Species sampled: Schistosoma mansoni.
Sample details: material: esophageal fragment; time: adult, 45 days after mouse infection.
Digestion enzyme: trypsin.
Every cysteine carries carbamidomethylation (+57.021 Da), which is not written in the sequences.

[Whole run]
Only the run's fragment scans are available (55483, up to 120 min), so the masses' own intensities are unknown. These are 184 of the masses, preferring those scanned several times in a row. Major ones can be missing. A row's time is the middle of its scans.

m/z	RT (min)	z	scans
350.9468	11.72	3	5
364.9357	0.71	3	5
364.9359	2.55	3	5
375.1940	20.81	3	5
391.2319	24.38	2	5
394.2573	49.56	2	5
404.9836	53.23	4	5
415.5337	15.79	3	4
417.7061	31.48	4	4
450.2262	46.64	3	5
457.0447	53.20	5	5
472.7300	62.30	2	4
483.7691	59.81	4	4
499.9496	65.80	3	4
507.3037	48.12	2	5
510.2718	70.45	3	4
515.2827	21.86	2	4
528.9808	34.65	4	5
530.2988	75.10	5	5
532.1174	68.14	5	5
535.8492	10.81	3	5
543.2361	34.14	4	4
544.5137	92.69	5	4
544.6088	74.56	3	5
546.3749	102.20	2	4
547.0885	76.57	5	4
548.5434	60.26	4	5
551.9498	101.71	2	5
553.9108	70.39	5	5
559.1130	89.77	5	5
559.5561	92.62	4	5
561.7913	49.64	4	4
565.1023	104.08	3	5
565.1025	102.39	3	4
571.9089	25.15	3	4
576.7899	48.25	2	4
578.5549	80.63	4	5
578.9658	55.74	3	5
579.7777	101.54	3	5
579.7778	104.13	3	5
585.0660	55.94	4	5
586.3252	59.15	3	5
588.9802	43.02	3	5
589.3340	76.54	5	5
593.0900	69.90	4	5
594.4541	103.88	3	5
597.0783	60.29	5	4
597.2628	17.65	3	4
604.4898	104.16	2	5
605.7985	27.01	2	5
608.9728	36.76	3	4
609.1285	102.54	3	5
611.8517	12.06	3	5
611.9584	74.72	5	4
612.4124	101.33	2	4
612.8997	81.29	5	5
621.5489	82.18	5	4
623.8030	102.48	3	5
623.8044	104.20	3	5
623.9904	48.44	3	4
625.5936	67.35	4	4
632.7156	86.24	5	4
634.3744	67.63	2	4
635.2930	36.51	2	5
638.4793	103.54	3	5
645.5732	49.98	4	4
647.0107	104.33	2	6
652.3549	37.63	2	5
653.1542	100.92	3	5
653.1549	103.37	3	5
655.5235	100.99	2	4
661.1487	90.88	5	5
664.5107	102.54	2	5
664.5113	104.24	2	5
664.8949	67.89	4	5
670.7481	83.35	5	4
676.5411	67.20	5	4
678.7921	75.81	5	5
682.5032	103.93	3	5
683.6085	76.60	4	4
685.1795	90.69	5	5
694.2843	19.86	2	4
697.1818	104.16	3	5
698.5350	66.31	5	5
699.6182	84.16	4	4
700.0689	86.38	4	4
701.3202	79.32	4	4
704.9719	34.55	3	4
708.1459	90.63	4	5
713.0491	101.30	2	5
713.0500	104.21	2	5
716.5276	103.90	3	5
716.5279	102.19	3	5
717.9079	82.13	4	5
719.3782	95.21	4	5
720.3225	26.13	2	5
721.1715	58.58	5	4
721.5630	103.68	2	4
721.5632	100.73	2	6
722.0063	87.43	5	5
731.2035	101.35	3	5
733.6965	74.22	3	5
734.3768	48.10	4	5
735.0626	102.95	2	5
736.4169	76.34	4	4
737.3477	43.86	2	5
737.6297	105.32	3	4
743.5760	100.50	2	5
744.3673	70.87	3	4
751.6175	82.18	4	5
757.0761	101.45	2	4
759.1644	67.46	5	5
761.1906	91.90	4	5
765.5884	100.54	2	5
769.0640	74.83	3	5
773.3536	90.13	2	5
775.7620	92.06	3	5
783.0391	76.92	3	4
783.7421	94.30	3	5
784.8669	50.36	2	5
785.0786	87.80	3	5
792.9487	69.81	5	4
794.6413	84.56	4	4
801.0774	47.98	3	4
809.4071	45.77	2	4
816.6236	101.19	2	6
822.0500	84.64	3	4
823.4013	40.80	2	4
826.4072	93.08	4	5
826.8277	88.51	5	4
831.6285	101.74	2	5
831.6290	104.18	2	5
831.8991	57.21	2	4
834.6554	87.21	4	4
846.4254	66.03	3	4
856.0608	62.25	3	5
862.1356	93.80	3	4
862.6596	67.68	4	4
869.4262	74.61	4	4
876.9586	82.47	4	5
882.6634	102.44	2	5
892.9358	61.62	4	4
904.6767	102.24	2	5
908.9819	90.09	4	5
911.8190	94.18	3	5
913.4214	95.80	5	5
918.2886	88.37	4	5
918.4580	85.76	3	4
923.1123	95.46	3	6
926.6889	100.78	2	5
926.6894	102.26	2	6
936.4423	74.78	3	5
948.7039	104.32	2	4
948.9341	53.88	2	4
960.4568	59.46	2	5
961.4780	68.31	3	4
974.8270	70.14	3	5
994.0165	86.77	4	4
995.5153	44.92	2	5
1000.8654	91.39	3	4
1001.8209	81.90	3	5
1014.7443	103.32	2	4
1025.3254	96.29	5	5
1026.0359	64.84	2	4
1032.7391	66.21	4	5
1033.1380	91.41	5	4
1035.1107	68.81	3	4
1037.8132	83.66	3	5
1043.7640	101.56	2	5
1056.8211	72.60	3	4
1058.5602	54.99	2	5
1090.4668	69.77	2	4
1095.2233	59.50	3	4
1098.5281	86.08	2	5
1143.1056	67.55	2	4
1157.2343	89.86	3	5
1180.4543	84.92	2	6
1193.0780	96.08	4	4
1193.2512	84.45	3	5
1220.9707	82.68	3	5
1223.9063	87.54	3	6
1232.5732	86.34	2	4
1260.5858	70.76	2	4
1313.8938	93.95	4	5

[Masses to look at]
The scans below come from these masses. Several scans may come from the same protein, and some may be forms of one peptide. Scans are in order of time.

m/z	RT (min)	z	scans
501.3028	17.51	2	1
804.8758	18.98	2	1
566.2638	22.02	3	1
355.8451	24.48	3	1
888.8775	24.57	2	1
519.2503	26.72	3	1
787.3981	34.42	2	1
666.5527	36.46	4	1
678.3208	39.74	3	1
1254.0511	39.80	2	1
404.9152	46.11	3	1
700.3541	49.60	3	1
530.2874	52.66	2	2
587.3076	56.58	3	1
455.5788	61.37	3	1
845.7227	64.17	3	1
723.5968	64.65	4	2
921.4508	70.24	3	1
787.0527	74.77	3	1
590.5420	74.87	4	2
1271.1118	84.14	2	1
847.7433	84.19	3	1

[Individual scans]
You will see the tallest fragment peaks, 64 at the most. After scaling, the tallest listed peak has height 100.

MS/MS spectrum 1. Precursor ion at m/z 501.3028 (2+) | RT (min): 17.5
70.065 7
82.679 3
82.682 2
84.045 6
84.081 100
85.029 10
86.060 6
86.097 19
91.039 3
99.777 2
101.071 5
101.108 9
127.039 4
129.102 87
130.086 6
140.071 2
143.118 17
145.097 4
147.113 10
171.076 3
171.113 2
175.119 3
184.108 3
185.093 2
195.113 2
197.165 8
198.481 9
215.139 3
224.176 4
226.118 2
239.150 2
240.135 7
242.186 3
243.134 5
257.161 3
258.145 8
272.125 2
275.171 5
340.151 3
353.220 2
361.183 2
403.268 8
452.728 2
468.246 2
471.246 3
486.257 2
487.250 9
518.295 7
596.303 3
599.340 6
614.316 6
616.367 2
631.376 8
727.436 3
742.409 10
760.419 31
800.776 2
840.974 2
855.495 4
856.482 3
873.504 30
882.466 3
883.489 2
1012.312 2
Annotated peaks: y1 at 147.113, y2 at 275.171, y3 at 403.268, y4 at 518.295, y5 at 631.376, y6 at 760.419, y7 at 873.504, b2 at 242.186, b5 at 599.340, b6 at 727.436, b7 at 855.495, y1-H2O at 129.102, y1-NH3 at 130.086, y2-H2O at 257.161, y2-NH3 at 258.145, y6-H2O at 742.409, y7-NH3 at 856.482, b2-H2O at 224.176, b3-H2O at 353.220, a1 at 101.108, int LELD at 471.246, int ELDK at 486.257, imm E-H2O at 84.045, imm K-NH3 at 84.081, imm L/I at 86.097, imm Q at 101.071
Peptide candidates: {"KLELDKQK": "firm, 99%"}
Protein: LTD domain-containing protein (A0A5K4FFR4)

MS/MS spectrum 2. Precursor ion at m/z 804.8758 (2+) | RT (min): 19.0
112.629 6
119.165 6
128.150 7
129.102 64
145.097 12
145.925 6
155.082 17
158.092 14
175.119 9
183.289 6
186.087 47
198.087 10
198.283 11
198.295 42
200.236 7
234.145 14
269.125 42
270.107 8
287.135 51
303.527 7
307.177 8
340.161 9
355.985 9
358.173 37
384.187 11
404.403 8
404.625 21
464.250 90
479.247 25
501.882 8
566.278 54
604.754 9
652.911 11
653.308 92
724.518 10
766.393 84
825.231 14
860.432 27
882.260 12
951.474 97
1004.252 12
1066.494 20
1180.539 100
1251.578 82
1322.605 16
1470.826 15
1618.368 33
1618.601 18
Annotated peaks: y2 at 234.145, y5 at 479.247, y6 at 566.278, y7 at 653.308, y8 at 766.393, y10 at 951.474, y11 at 1066.494, y12 at 1180.539, y13 at 1251.578, y14 at 1322.605, b3 at 287.135, b4 at 358.173, y1-H2O at 129.102, b2-H2O at 155.082, b3-H2O at 269.125, b3-NH3 at 270.107, b4-H2O at 340.161, a2 at 145.097, int NA-CO at 158.092, int NA at 186.087
Peptide candidates: {"ATNAANDGQLSSGSTSK": "firm, 99%"}
Protein: Putative smap1 (A0A3Q0KNL1)

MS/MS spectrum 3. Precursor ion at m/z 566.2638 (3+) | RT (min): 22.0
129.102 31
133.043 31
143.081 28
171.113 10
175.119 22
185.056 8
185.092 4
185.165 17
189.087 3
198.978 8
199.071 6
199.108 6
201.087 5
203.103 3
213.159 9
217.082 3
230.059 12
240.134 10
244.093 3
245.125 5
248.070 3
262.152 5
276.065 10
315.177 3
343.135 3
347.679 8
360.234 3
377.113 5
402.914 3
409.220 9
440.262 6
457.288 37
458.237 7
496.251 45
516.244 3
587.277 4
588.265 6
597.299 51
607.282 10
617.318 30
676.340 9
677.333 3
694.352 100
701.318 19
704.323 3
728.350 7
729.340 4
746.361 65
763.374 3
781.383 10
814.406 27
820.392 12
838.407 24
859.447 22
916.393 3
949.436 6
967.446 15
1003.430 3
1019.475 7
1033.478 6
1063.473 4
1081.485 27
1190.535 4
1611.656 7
Annotated peaks: y1 at 175.119, y2 at 262.152, y3 at 409.220, y4 at 496.251, y5 at 597.299, y6 at 694.352, y6^2 at 347.679, y7 at 781.383, y8 at 838.407, y9 at 967.446, y10 at 1081.485, b2 at 143.081, b9 at 916.393, b10 at 1003.430, y2-NH3 at 245.125, y6-H2O at 676.340, y7-H2O at 763.374, y8-H2O at 820.392, y9-H2O at 949.436, y10-H2O at 1063.473, y13-H2O^2 at 704.323, int PT-CO at 171.113, int SP at 185.092, int TS at 189.087, int ES-H2O at 199.071, int PT at 199.108, int AE at 201.087, int ES at 217.082, int NE at 244.093
Peptide candidates: {"AAESEKNEGSPTSFSR": "firm, 99%"}
Protein: LTD domain-containing protein (A0A5K4FFR4)
Apparently also in the isolation window: CDTEGNCIECPGKR, charge 3, m/z 565.90; its peaks: b2 at 276.065, y3 at 360.234, b3 at 377.113, y4 at 457.288, y5 at 617.318, y6 at 746.361, y7 at 859.447, y8 at 1019.475, y10 at 1190.535

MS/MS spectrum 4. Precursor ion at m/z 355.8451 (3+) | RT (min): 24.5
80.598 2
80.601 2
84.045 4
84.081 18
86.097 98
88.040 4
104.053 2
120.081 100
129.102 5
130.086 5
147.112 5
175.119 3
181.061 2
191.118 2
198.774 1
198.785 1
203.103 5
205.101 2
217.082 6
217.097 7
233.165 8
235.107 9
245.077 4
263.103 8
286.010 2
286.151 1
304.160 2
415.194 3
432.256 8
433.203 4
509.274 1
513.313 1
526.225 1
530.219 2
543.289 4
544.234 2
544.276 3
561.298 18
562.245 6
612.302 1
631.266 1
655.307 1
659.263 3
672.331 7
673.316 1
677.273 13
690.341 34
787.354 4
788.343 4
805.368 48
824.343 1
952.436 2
Annotated peaks: y1 at 147.112, y3 at 432.256, y4 at 561.298, y5 at 690.341, y6 at 805.368, y7 at 952.436, y1-H2O at 129.102, y1-NH3 at 130.086, y4-H2O at 543.289, y4-NH3 at 544.276, y5-H2O at 672.331, y5-NH3 at 673.316, y6-H2O at 787.354, y6-NH3 at 788.343, a2 at 233.165, int DE-CO at 217.082, int FD-CO at 235.107, int DE at 245.077, int FD at 263.103, int ER at 286.151, int EER at 415.194, int DEER at 530.219, int EERE at 544.234, imm E-H2O at 84.045, imm K-NH3 at 84.081, imm L/I at 86.097, imm D at 88.040, imm F at 120.081
Peptide candidates: {"LFDEEREK": "firm, 99%"}
Protein: LTD domain-containing protein (A0A5K4FFR4)

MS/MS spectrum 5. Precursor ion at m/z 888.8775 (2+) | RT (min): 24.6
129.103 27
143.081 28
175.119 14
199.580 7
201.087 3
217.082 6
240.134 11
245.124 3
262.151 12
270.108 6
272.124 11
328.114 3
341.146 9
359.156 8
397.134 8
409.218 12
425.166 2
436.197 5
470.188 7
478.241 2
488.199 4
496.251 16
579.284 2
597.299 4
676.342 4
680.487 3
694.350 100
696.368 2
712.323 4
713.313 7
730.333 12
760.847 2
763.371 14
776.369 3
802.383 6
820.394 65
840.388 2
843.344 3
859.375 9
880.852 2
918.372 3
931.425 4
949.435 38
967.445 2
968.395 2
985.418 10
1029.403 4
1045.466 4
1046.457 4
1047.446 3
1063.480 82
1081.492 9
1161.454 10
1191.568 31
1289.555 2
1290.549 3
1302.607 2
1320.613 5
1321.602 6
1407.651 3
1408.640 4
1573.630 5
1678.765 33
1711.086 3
Against scan 3, this peptide measures about 79.97 Da heavier. Recurring here: that scan's b2, y1, y2, y3, y4, y5 and y6. Shifted by that mass: that scan's y8 to 918.372, y10 to 1161.454.
Annotated peaks: y1 at 175.119, y2 at 262.151, y3 at 409.218, y4 at 496.251, y5 at 597.299, y6 at 694.350, y8 at 918.372, y10 at 1161.454, y11 at 1289.555, b2 at 143.081, b3 at 272.124, b4 at 359.156, b5 at 488.199, b7 at 730.333, b8 at 859.375, y2-NH3 at 245.124, y4-H2O at 478.241, y5-H2O at 579.284, y6-H2O at 676.342, y7-H3PO4 at 763.371, y7-H2O at 843.344, y8-H3PO4 at 820.394, y9-H3PO4 at 949.435, y9-H2O at 1029.403, y10-H3PO4 at 1063.480, y11-H3PO4 at 1191.568, y12-H3PO4 at 1320.613, y13-H3PO4 at 1407.651, b4-H2O at 341.146, b5-H2O at 470.188, b7-H2O at 712.323, b7-NH3 at 713.313, b10-H3PO4 at 985.418, int AE at 201.087, int ES at 217.082, y11+i at 1290.549
Peptide candidates: {"AAESEKNEGS(+79.97)PTSFSR": "firm, 99%"}
Protein: LTD domain-containing protein (A0A5K4FFR4)

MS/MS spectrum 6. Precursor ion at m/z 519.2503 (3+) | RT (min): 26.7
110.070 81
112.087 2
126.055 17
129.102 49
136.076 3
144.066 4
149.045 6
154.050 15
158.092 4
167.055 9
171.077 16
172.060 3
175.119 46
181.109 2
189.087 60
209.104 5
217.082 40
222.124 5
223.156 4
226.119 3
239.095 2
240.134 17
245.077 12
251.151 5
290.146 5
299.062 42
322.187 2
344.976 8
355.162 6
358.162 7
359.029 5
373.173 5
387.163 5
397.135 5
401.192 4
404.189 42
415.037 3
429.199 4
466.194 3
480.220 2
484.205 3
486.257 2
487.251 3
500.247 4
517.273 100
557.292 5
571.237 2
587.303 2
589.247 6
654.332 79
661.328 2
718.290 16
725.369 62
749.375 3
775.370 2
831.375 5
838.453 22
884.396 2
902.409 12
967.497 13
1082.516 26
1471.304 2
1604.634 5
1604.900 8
Annotated peaks: y1 at 175.119, y2 at 290.146, y3 at 404.189, y4 at 517.273, y5 at 654.332, y6 at 725.369, y7 at 838.453, y8 at 967.497, y9 at 1082.516, b2 at 217.082, b5 at 589.247, b6 at 718.290, b7 at 831.375, b8 at 902.409, y1-NH3 at 158.092, y3-NH3 at 387.163, y4-NH3 at 500.247, y11-H2O^2 at 661.328, b5-H2O at 571.237, b8-H2O at 884.396, a2 at 189.087, int AH-CO at 181.109, int AH at 209.104, int HL-CO at 223.156, int DE at 245.077, int HL at 251.151, int LAH at 322.187, int EKD-H2O at 355.162, int DEL at 358.162, int EKD at 373.173, int DELA at 429.199, int HLND at 480.220, int KDEL at 486.257, imm H at 110.070, imm R-NH3 at 112.087
Peptide candidates: {"SEEKDELAHLNDR": "firm, 99%"}
Protein: LTD domain-containing protein (A0A5K4FFR4)

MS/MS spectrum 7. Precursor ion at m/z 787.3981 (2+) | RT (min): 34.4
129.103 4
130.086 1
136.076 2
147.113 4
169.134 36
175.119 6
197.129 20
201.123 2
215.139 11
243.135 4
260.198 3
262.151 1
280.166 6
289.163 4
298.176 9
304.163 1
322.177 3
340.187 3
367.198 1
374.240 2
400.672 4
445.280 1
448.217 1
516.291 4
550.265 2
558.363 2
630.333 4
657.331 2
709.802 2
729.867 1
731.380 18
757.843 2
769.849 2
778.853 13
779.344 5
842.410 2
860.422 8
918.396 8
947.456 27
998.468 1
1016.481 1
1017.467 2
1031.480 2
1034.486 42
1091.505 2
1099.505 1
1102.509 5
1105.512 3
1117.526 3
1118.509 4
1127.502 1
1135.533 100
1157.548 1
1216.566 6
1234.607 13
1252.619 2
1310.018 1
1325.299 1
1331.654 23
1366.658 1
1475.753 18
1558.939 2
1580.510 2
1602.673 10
Annotated peaks: y1 at 175.119, y2 at 289.163, y4 at 516.291, y5 at 630.333, y6 at 731.380, y7 at 860.422, y8 at 947.456, y9 at 1034.486, y10 at 1135.533, y11 at 1234.607, y12 at 1331.654, b2 at 243.135, b3 at 340.187, y7-H2O at 842.410, y9-H2O at 1016.481, y9-NH3 at 1017.467, y10-H2O at 1117.526, y10-NH3 at 1118.509, y12-H2O^2 at 657.331, b3-H2O at 322.177, a2 at 215.139, int PV-CO at 169.134, int PV at 197.129, int VT at 201.123, int PVT-H2O at 280.166, int PVT at 298.176
Peptide candidates: {"ELPVTSSETNNINR": "firm, 99%"}
Protein: Putative smap1 (A0A3Q0KNL1)

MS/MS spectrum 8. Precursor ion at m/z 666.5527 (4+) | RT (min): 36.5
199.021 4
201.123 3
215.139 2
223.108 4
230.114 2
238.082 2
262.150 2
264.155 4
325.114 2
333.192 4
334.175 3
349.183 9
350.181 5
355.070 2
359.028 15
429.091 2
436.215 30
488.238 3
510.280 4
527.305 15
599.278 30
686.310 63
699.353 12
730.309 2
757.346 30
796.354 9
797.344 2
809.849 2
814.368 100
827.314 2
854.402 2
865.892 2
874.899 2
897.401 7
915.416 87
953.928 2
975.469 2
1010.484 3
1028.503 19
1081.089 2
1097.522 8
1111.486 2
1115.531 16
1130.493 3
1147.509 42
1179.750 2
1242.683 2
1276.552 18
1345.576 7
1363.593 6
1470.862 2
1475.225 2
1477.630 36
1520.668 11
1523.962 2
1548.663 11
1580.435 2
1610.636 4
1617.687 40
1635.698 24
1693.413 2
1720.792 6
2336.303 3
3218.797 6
Annotated peaks: y2 at 262.150, y3 at 349.183, y4 at 436.215, y5 at 599.278, y6 at 686.310, y7 at 757.346, y8 at 814.368, y9 at 915.416, y10 at 1028.503, y11 at 1115.531, b4 at 527.305, b4^2 at 264.155, b6 at 699.353, b6^2 at 350.181, b8 at 975.469, b8^2 at 488.238, b10 at 1147.509, b11 at 1276.552, b12 at 1363.593, b13 at 1477.630, b14 at 1548.663, b15 at 1635.698, b16^2 at 874.899, b18^2 at 953.928, y8-H2O at 796.354, y8-NH3 at 797.344, y9-H2O at 897.401, y10-H2O at 1010.484, y11-H2O at 1097.522, b4-NH3 at 510.280, b10-NH3 at 1130.493, b12-H2O at 1345.576, b13-H2O^2 at 730.309, b15-H2O at 1617.687, b16-H2O^2 at 865.892, a14 at 1520.668, int SL at 201.123, int LT at 215.139, int TGA at 230.114
Peptide candidates: {"RRVDGDFEGDESNASLTGASYSSSR": "firm, 99%"}
Protein: LTD domain-containing protein (A0A5K4FFR4)

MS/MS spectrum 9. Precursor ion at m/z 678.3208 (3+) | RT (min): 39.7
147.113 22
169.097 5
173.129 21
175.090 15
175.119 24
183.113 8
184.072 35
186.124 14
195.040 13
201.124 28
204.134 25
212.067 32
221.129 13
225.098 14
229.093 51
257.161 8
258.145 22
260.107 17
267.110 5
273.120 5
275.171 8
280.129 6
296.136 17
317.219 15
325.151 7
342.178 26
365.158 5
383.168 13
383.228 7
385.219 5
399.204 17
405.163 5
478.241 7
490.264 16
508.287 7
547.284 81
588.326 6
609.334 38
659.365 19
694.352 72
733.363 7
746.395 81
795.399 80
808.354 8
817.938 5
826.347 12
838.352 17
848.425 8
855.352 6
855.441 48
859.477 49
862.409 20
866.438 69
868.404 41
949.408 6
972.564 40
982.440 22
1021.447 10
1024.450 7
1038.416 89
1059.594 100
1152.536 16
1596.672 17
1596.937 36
Annotated peaks: y1 at 147.113, y2 at 275.171, y4 at 490.264, y5 at 547.284, y6 at 694.352, y7 at 795.399, y8 at 866.438, b2 at 229.093, b3 at 342.178, y2-H2O at 257.161, y2-NH3 at 258.145, y3-H2O at 385.219, y8-H2O at 848.425, b2-NH3 at 212.067, b3-NH3 at 325.151, b8-NH3 at 838.352, b10-H2O at 1021.447, int GSQ at 273.120
Peptide candidates: {"NNLFDHGGPSQATFGSQQK": "firm, 99%"}
Protein: Putative smap1 (A0A3Q0KNL1)

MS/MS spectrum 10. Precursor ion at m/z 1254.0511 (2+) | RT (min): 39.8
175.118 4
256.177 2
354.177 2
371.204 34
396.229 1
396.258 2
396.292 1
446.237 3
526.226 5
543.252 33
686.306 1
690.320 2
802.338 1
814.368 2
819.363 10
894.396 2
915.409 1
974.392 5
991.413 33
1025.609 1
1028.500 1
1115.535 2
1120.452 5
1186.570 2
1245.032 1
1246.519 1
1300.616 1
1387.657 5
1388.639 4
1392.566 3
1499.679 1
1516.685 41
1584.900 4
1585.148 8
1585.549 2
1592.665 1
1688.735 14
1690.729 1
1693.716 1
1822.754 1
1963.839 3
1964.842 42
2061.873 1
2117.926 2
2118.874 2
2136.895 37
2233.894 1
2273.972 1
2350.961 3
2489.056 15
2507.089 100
Relative to scan 8, this peptide measures about 156.09 Da lighter. The peaks in common include that scan's y6, y8, y9, y10 and y11. Moved by the same mass: that scan's b4 to 371.204 (b3 here), b6 to 543.252 (b5 here), b8 to 819.363 (b7 here), b10 to 991.413 (b9 here), b11 to 1120.452 (b10 here).
Annotated peaks: y1 at 175.118, y6 at 686.306, y8 at 814.368, y9 at 915.409, y10 at 1028.500, y11 at 1115.535, y12 at 1186.570, y13 at 1300.616, y15 at 1516.685, y17 at 1688.735, y19 at 1964.842, y21 at 2136.895, b2 at 256.177, b3 at 371.204, b5 at 543.252, b6 at 690.320, b7 at 819.363, b9 at 991.413, b10 at 1120.452, b13 at 1392.566, b16 at 1693.716, y20-H2O at 2061.873, y21-H2O at 2118.874, y22-H2O at 2233.894, b3-NH3 at 354.177, b5-NH3 at 526.226, b7-NH3 at 802.338, b9-NH3 at 974.392, precursor-H2O^2 at 1245.032, precursor at 2507.089
Peptide candidates: {"RVDGDFEGDESNASLTGASYSSSR": "firm, 99%"}
Protein: LTD domain-containing protein (A0A5K4FFR4)

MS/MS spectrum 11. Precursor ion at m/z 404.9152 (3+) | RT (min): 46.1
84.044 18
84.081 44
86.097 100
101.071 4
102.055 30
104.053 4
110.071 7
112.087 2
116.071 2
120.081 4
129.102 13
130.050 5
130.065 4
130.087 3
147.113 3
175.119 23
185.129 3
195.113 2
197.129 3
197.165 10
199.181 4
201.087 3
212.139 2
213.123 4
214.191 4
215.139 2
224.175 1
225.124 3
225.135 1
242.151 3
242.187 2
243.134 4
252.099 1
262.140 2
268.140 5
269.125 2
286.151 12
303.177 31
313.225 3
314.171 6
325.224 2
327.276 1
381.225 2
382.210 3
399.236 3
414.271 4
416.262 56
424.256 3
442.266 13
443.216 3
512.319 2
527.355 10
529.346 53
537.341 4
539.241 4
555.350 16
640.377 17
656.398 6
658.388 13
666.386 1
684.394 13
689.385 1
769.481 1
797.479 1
Annotated peaks: y1 at 175.119, y2 at 303.177, y3 at 416.262, y4 at 529.346, y5 at 658.388, b2 at 242.187, b3 at 313.225, b4 at 442.266, b5 at 555.350, b6 at 684.394, b7 at 797.479, y2-NH3 at 286.151, y4-NH3 at 512.319, y5-H2O at 640.377, b2-H2O at 224.175, b4-H2O at 424.256, b4-NH3^2 at 213.123, b5-H2O at 537.341, b6-H2O at 666.386, a2 at 214.191, a4 at 414.271, a5 at 527.355, a6 at 656.398, a7 at 769.481, int IA at 185.129, int AE at 201.087, int EL-CO at 215.139, int EL-H2O at 225.124, int LQ at 242.151, int EL at 243.134, int IAE at 314.171, int AELE at 443.216, imm E-H2O at 84.044, imm K-NH3 at 84.081, imm L/I at 86.097, imm Q at 101.071, imm E at 102.055, imm R-NH3 at 112.087
Peptide candidates: {"KIAELELLQR": "firm, 99%"}
Protein: LTD domain-containing protein (A0A5K4FFR4)

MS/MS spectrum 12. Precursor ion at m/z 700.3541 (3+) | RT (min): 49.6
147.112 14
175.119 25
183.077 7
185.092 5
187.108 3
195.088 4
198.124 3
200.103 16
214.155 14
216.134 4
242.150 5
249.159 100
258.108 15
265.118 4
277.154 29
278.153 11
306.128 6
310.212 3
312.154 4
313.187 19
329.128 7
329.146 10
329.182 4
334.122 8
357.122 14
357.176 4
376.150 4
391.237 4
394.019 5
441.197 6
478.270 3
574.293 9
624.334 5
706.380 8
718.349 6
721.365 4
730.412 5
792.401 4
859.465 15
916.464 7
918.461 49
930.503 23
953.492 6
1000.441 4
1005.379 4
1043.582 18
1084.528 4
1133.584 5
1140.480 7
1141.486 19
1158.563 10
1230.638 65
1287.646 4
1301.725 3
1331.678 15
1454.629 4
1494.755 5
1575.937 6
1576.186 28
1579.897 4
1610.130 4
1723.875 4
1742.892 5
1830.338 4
Annotated peaks: y1 at 147.112, y2 at 278.153, y3 at 391.237, y4 at 478.270, y6 at 706.380, y8 at 918.461, y10 at 1133.584, y11 at 1230.638, y12 at 1331.678, y13 at 1494.755, b2 at 277.154, a2 at 249.159, int PS at 185.092, int SK-H2O at 198.124, int AQ at 200.103, int SK at 216.134, int QE at 258.108, int YT at 265.118, int PDV at 312.154, int IAQ at 313.187, int AQE at 329.146, int PDVE at 441.197, int PSKPDV at 624.334
Peptide candidates: {"YIAQEYTPSKPDVESLMK": "firm, 99%"}
Protein: Putative smap1 (A0A3Q0KNL1)

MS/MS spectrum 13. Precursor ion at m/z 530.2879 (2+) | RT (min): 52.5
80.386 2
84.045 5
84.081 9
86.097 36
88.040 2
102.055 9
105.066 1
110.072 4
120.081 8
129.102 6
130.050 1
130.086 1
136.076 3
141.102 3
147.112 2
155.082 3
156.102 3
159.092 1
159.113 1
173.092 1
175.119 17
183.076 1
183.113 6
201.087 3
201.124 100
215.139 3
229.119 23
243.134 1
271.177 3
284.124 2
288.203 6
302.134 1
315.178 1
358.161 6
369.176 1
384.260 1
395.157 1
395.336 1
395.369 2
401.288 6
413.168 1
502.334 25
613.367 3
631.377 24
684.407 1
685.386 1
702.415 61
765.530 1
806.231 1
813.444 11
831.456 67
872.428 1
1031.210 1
Annotated peaks: y1 at 175.119, y2 at 288.203, y3 at 401.288, y4 at 502.334, y5 at 631.377, y6 at 702.415, y7 at 831.456, b2 at 229.119, b3 at 358.161, y2-NH3 at 271.177, y3-NH3 at 384.260, y5-H2O at 613.367, y6-H2O at 684.407, y6-NH3 at 685.386, y7-H2O at 813.444, a1 at 88.040, a2 at 201.124, int EA-CO at 173.092, int EA-H2O at 183.076, int EA at 201.087, int TL at 215.139, int LE at 243.134, int AET-H2O at 284.124, int AET at 302.134, imm E-H2O at 84.045, imm L/I at 86.097, imm E at 102.055
Peptide candidates: {"DLEAETLLR": "firm, 99%"}
Protein: LTD domain-containing protein (A0A5K4FFR4)

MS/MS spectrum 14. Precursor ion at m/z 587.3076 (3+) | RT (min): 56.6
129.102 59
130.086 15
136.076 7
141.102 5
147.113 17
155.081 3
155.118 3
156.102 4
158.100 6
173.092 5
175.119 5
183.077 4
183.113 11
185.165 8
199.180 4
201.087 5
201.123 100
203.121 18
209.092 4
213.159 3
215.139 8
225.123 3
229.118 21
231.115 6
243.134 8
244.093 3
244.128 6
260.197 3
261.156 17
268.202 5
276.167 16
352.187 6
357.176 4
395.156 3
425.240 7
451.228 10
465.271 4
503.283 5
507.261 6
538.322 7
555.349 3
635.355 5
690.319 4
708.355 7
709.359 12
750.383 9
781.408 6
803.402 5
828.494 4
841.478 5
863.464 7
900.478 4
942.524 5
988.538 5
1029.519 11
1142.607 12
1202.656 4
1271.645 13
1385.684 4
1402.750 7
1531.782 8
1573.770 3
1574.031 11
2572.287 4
Relative to scan 13, this peptide measures about 700.34 Da heavier. Shared peaks include that scan's b2. Moved by the same mass: that scan's y2 to 988.538 (y8 here), y6 to 1402.750 (y12 here), y7 to 1531.782 (y13 here).
Annotated peaks: y1 at 147.113, y2 at 261.156, y4 at 503.283, y8 at 988.538, y12 at 1402.750, y13 at 1531.782, b2 at 229.118, b10 at 1142.607, b13^2 at 750.383, y1-H2O at 129.102, y1-NH3 at 130.086, y2-NH3 at 244.128, a2 at 201.123, int LEN at 357.176
Peptide candidates: {"DLEAETLLRTDLENK": "firm, 99%"}
Protein: LTD domain-containing protein (A0A5K4FFR4)

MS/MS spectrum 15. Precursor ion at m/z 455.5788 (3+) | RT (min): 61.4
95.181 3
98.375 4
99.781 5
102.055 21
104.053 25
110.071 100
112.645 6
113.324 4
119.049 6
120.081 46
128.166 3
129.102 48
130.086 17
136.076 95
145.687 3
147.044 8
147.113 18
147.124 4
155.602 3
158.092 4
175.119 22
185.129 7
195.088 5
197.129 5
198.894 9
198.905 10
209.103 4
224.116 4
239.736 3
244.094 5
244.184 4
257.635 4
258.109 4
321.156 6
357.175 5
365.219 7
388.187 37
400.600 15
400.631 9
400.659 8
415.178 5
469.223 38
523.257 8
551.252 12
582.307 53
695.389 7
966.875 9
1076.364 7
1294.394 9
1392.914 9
Annotated peaks: y1 at 175.119, y3 at 469.223, y4 at 582.307, y5 at 695.389, b2 at 185.129, y1-NH3 at 158.092, y2-NH3 at 321.156, int LDQ at 357.175, imm E at 102.055, imm M at 104.053, imm Y at 136.076
Peptide candidates: {"IALDQEILMYR": "firm, 99%"}
Protein: LTD domain-containing protein (A0A5K4FFR4)

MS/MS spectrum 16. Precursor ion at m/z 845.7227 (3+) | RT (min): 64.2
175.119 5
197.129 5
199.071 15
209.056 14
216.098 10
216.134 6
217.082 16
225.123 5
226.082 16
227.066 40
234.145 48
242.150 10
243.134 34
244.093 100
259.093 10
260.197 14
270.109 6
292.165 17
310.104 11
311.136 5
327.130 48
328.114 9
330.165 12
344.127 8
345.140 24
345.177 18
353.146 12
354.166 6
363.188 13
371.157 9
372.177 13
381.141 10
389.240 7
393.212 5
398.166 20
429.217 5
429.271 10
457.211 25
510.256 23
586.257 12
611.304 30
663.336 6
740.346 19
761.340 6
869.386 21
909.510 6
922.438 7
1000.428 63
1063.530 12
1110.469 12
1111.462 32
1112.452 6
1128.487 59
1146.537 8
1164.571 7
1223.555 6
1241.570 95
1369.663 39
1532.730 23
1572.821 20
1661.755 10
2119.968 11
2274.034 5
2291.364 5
Annotated peaks: y2 at 234.145, y3 at 363.188, y4 at 510.256, y5 at 611.304, y6 at 740.346, y7 at 869.386, y8 at 1000.428, y9 at 1128.487, y10 at 1241.570, y11 at 1369.663, y12 at 1532.730, y17 at 2119.968, y19^2 at 1146.537, b2 at 244.093, b3 at 345.140, y2-H2O at 216.134, y3-H2O at 345.177, y9-H2O at 1110.469, y9-NH3 at 1111.462, y10-H2O at 1223.555, y19-H2O at 2274.034, b2-H2O at 226.082, b2-NH3 at 227.066, b3-H2O at 327.130, b3-NH3 at 328.114, b4-H2O at 398.166, a2 at 216.098, int SE-H2O at 199.071, int SE at 217.082, int EL-H2O at 225.123, int IQ at 242.150, int EL at 243.134, int EE at 259.093, int YK at 292.165, int SEL at 330.165, int ELE-H2O at 354.166, int ELE at 372.177
Peptide candidates: {"DQTASELEEYKIQMEETFESK": "firm, 99%"}
Protein: LTD domain-containing protein (A0A5K4FFR4)

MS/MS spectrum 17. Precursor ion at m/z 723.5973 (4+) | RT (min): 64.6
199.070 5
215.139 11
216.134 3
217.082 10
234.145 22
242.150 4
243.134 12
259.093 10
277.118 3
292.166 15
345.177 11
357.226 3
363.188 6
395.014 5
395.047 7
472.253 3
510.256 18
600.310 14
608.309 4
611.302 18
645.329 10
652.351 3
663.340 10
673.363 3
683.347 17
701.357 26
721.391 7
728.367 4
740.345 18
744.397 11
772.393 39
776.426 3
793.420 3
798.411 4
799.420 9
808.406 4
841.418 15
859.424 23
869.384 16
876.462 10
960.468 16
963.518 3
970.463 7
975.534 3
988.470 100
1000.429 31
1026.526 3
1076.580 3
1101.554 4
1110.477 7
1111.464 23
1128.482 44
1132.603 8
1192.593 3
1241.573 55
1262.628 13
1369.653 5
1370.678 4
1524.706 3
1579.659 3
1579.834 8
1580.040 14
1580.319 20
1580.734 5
Against scan 16, this peptide measures about 356.21 Da heavier. Shared peaks include scan 16's y3, y4, y5, y6, y7, y8, y9 and y10. Moved by the same mass: scan 16's b2 to 600.310 (b5 here), b3 to 701.357 (b6 here).
Annotated peaks: y2 at 234.145, y3 at 363.188, y4 at 510.256, y5 at 611.302, y6 at 740.345, y7 at 869.384, y8 at 1000.429, y9 at 1128.482, y10 at 1241.573, b3 at 357.226, b4 at 472.253, b5 at 600.310, b6 at 701.357, b7 at 772.393, b8 at 859.424, b9 at 988.470, b10 at 1101.554, y2-H2O at 216.134, y3-H2O at 345.177, y9-H2O at 1110.477, y9-NH3 at 1111.464, b6-H2O at 683.347, b8-H2O at 841.418, b9-H2O at 970.463, a6 at 673.363, a7 at 744.397, int SE-H2O at 199.070, int EL-CO at 215.139, int SE at 217.082, int IQ at 242.150, int EL at 243.134, int EE at 259.093, int FE at 277.118, int YK at 292.166
Peptide candidates: {"SIRDQTASELEEYKIQMEETFESK": "firm, 99%"}
Protein: LTD domain-containing protein (A0A5K4FFR4)

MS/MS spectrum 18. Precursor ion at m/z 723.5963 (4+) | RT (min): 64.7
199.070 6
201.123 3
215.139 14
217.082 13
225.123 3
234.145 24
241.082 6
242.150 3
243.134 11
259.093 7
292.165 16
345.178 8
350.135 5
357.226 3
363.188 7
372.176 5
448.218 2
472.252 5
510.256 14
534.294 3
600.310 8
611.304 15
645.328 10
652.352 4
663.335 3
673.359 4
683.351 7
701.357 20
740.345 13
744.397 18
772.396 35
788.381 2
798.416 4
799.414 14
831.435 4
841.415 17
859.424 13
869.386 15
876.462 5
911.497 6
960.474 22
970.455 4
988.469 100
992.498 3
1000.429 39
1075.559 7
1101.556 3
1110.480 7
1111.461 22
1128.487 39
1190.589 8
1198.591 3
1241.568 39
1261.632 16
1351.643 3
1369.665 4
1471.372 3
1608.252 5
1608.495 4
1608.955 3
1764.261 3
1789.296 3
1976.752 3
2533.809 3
The same precursor as scan 17 and at about the same time. Shared peaks include scan 17's y3, y4, y5, y6, y7, y8, y9 and y10.
Annotated peaks: y2 at 234.145, y3 at 363.188, y4 at 510.256, y5 at 611.304, y6 at 740.345, y7 at 869.386, y8 at 1000.429, y9 at 1128.487, y10 at 1241.568, y11 at 1369.665, b2 at 201.123, b3 at 357.226, b4 at 472.252, b5 at 600.310, b6 at 701.357, b7 at 772.396, b8 at 859.424, b9 at 988.469, b10 at 1101.556, y3-H2O at 345.178, y9-H2O at 1110.480, y9-NH3 at 1111.461, b6-H2O at 683.351, b8-H2O at 841.415, b9-H2O at 970.455, a6 at 673.359, a7 at 744.397, a8 at 831.435, a9 at 960.474, int SE-H2O at 199.070, int EL-CO at 215.139, int SE at 217.082, int EL-H2O at 225.123, int EE-H2O at 241.082, int IQ at 242.150, int EL at 243.134, int EE at 259.093, int YK at 292.165, int ELE at 372.176, int EYKI at 534.294
Peptide candidates: {"SIRDQTASELEEYKIQMEETFESK": "firm, 99%"}
Protein: LTD domain-containing protein (A0A5K4FFR4)

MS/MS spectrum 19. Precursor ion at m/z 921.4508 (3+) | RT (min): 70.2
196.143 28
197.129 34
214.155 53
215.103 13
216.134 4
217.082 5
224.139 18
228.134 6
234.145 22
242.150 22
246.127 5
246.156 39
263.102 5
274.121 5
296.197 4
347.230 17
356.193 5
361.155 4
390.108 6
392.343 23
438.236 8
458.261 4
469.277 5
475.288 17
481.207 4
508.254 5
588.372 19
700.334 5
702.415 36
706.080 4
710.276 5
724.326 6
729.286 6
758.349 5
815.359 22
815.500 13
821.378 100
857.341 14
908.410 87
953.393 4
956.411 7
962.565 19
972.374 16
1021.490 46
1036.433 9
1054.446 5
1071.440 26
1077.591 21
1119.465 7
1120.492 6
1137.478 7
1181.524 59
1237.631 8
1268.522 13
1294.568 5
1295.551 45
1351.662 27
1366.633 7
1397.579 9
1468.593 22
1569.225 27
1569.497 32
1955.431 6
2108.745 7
Annotated peaks: y2 at 234.145, y3 at 347.230, y4 at 475.288, y5 at 588.372, y6 at 702.415, y7 at 815.500, y8 at 962.565, y9 at 1077.591, y10 at 1237.631, y11 at 1351.662, b2 at 242.150, y2-H2O at 216.134, y4-NH3 at 458.261, b2-H2O at 224.139, b4-H2O at 438.236, b6-H2O at 700.334, b7-H2O at 815.359, b8-NH3 at 953.393, b11-H2O at 1294.568, b11-NH3 at 1295.551, a2 at 214.155, int NLQ at 356.193, int NCD at 390.108, int LNLQ at 469.277, int DDHL at 481.207
Peptide candidates: {"QIVDFDDHLNDVNCDFLNLQLSK": "good, 90%"}
Protein: MPN domain-containing protein (A0A5K4F948)

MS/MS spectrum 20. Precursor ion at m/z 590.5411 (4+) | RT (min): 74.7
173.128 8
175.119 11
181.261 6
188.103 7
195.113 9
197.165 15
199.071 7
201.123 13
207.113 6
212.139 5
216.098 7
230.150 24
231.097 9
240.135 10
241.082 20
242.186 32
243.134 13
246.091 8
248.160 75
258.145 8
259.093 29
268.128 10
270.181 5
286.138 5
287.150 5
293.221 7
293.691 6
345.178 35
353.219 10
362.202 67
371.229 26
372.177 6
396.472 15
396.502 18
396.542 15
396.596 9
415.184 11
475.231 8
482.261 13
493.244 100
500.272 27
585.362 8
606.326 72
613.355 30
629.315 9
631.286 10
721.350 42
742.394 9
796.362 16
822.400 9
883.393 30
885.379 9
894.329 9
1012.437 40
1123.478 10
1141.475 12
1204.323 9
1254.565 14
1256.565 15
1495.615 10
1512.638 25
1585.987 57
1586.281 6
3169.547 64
Annotated peaks: y2 at 248.160, y3 at 362.202, y4 at 493.244, y5 at 606.326, y6 at 721.350, y7 at 822.400, b2 at 242.186, b3 at 371.229, b4 at 500.272, b5 at 613.355, b6 at 742.394, y2-H2O at 230.150, y3-NH3 at 345.178, y4-H2O at 475.231, b3-H2O at 353.219, b4-H2O at 482.261, a5 at 585.362, int NT-CO at 188.103, int NT at 216.098, int EE-CO at 231.097, int KE-H2O at 240.135, int EE-H2O at 241.082, int EL at 243.134, int MN at 246.091, int KE at 258.145, int EE at 259.093, int EEL at 372.177
Peptide candidates: {"LKEELEESFREFTDLMNTK": "firm, 99%"}
Protein: LTD domain-containing protein (A0A5K4FFR4)

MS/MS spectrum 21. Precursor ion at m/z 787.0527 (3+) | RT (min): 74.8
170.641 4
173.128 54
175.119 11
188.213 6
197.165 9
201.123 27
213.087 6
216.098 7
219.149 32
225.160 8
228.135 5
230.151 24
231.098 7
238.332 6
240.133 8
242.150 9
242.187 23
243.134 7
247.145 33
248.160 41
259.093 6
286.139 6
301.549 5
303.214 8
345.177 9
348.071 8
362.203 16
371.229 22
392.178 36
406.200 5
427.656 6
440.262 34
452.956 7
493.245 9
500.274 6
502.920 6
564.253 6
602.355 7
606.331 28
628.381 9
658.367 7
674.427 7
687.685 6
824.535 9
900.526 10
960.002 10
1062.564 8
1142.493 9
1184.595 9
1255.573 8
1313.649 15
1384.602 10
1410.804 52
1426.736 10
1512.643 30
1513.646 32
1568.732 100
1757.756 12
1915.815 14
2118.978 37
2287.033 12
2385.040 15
Same neutral mass as scan 20, in a different charge state and at about the same time. Recurring here: scan 20's b2, b3, b4, y2, y3, y4 and y5.
Annotated peaks: y2 at 248.160, y3 at 362.203, y4 at 493.245, y5 at 606.331, b2 at 242.187, b3 at 371.229, b4 at 500.274, y2-H2O at 230.151, y3-NH3 at 345.177, b2-NH3 at 225.160
Peptide candidates: {"LKEELEESFREFTDLMNTK": "good, 90%"}
Protein: LTD domain-containing protein (A0A5K4FFR4)

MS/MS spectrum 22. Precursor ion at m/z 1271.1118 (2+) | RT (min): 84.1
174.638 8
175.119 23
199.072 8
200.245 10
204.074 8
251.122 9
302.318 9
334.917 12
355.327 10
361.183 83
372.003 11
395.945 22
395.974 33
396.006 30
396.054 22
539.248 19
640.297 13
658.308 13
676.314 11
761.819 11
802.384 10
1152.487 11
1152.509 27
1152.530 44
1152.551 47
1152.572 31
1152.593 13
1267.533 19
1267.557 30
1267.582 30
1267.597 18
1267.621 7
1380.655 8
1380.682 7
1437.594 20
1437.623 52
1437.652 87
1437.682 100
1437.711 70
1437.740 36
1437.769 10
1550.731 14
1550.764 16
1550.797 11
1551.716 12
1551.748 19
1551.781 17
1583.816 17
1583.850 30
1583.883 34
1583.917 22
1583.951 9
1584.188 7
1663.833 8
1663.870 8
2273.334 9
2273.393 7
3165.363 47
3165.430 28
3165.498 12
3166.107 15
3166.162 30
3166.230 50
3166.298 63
Annotated peaks: y1 at 175.119, y3 at 361.183, y10 at 1152.551, y11 at 1267.582, y12 at 1380.655, y13 at 1437.682, y14 at 1550.764, y15 at 1663.833, b7 at 676.314, b2-H2O at 199.072, b7-H2O at 658.308
Peptide candidates: {"DTASSLTSDLLGLDFGCTNLVGER": "good, 90%"}
Protein: Putative smap1 (A0A3Q0KNL1)

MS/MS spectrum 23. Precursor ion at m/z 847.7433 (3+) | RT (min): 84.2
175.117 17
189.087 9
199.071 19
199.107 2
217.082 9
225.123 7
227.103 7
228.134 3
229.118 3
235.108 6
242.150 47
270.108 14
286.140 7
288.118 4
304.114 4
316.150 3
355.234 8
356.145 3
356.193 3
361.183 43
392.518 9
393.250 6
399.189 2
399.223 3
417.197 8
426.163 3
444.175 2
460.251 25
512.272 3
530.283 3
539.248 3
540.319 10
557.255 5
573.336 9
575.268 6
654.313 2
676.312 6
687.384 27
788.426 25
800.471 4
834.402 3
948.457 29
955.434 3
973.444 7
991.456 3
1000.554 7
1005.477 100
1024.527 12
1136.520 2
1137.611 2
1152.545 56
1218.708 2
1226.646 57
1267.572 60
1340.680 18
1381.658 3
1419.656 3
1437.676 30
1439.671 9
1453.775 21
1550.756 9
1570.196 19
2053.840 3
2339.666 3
Same neutral mass as scan 22, in a different charge state and at about the same time. The peaks in common include that scan's b7, y1, y3, y10, y11, y13 and y14.
Annotated peaks: y1 at 175.117, y3 at 361.183, y4 at 460.251, y5 at 573.336, y6 at 687.384, y7 at 788.426, y8 at 948.457, y9 at 1005.477, y10 at 1152.545, y11 at 1267.572, y13 at 1437.676, y14 at 1550.756, b2 at 217.082, b3 at 288.118, b6 at 575.268, b7 at 676.312, b10 at 991.456, y13-H2O at 1419.656, b2-H2O at 199.071, b3-H2O at 270.108, b5-H2O at 444.175, b6-H2O at 557.255, b10-H2O at 973.444, a2 at 189.087, int NL at 228.134, int DL at 229.118, int GLD at 286.140, int TSD at 304.114, int SDL at 316.150, int DLLG at 399.223, int LTSD at 417.197
Peptide candidates: {"DTASSLTSDLLGLDFGCTNLVGER": "firm, 99%"}
Protein: Putative smap1 (A0A3Q0KNL1)
Apparently also in the isolation window: IQLNPEEALFFFVK, charge 2, m/z 847.96; its peaks: b2 at 242.150, b3 at 355.234, y3 at 393.250, y4 at 540.319, y6 at 800.471, y8 at 1000.554, y10 at 1226.646, y11 at 1340.680, y12 at 1453.775

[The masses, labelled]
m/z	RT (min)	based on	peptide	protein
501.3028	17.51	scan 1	KLELDKQK	LTD domain-containing protein (A0A5K4FFR4)
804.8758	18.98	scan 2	ATNAANDGQLSSGSTSK	Putative smap1 (A0A3Q0KNL1)
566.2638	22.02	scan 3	AAESEKNEGSPTSFSR	LTD domain-containing protein (A0A5K4FFR4)
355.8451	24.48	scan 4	LFDEEREK	LTD domain-containing protein (A0A5K4FFR4)
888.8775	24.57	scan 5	AAESEKNEGS(+79.97)PTSFSR	LTD domain-containing protein (A0A5K4FFR4)
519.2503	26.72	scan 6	SEEKDELAHLNDR	LTD domain-containing protein (A0A5K4FFR4)
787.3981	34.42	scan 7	ELPVTSSETNNINR	Putative smap1 (A0A3Q0KNL1)
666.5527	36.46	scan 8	RRVDGDFEGDESNASLTGASYSSSR	LTD domain-containing protein (A0A5K4FFR4)
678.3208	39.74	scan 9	NNLFDHGGPSQATFGSQQK	Putative smap1 (A0A3Q0KNL1)
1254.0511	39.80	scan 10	RVDGDFEGDESNASLTGASYSSSR	LTD domain-containing protein (A0A5K4FFR4)
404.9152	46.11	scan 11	KIAELELLQR	LTD domain-containing protein (A0A5K4FFR4)
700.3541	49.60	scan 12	YIAQEYTPSKPDVESLMK	Putative smap1 (A0A3Q0KNL1)
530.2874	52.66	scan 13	DLEAETLLR	LTD domain-containing protein (A0A5K4FFR4)
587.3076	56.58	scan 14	DLEAETLLRTDLENK	LTD domain-containing protein (A0A5K4FFR4)
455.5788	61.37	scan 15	IALDQEILMYR	LTD domain-containing protein (A0A5K4FFR4)
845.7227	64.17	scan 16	DQTASELEEYKIQMEETFESK	LTD domain-containing protein (A0A5K4FFR4)
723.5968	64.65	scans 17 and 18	SIRDQTASELEEYKIQMEETFESK	LTD domain-containing protein (A0A5K4FFR4)
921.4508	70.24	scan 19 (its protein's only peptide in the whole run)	QIVDFDDHLNDVNCDFLNLQLSK	MPN domain-containing protein (A0A5K4F948) (rests on one peptide)
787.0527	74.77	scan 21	LKEELEESFREFTDLMNTK	LTD domain-containing protein (A0A5K4FFR4)
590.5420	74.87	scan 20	LKEELEESFREFTDLMNTK	LTD domain-containing protein (A0A5K4FFR4)
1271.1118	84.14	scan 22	DTASSLTSDLLGLDFGCTNLVGER	Putative smap1 (A0A3Q0KNL1)
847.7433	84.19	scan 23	DTASSLTSDLLGLDFGCTNLVGER	Putative smap1 (A0A3Q0KNL1)

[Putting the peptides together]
- Scans 1, 3, 4, 5, 6, 8, 10, 11, 13, 14, 15, 16, 17, 18, 20 and 21: 13 peptides of LTD domain-containing protein (A0A5K4FFR4). These scans cover residues 10-25, 59-71, 81-88, 201-215, 229-236, 266-289, 328-337, 367-396 and 424-448 of its 593 residues.
- Scans 2, 7, 9, 12, 22 and 23: 5 peptides of Putative smap1 (A0A3Q0KNL1). These scans cover residues 129-146, 181-194, 214-232 and 256-296 of its 503 residues.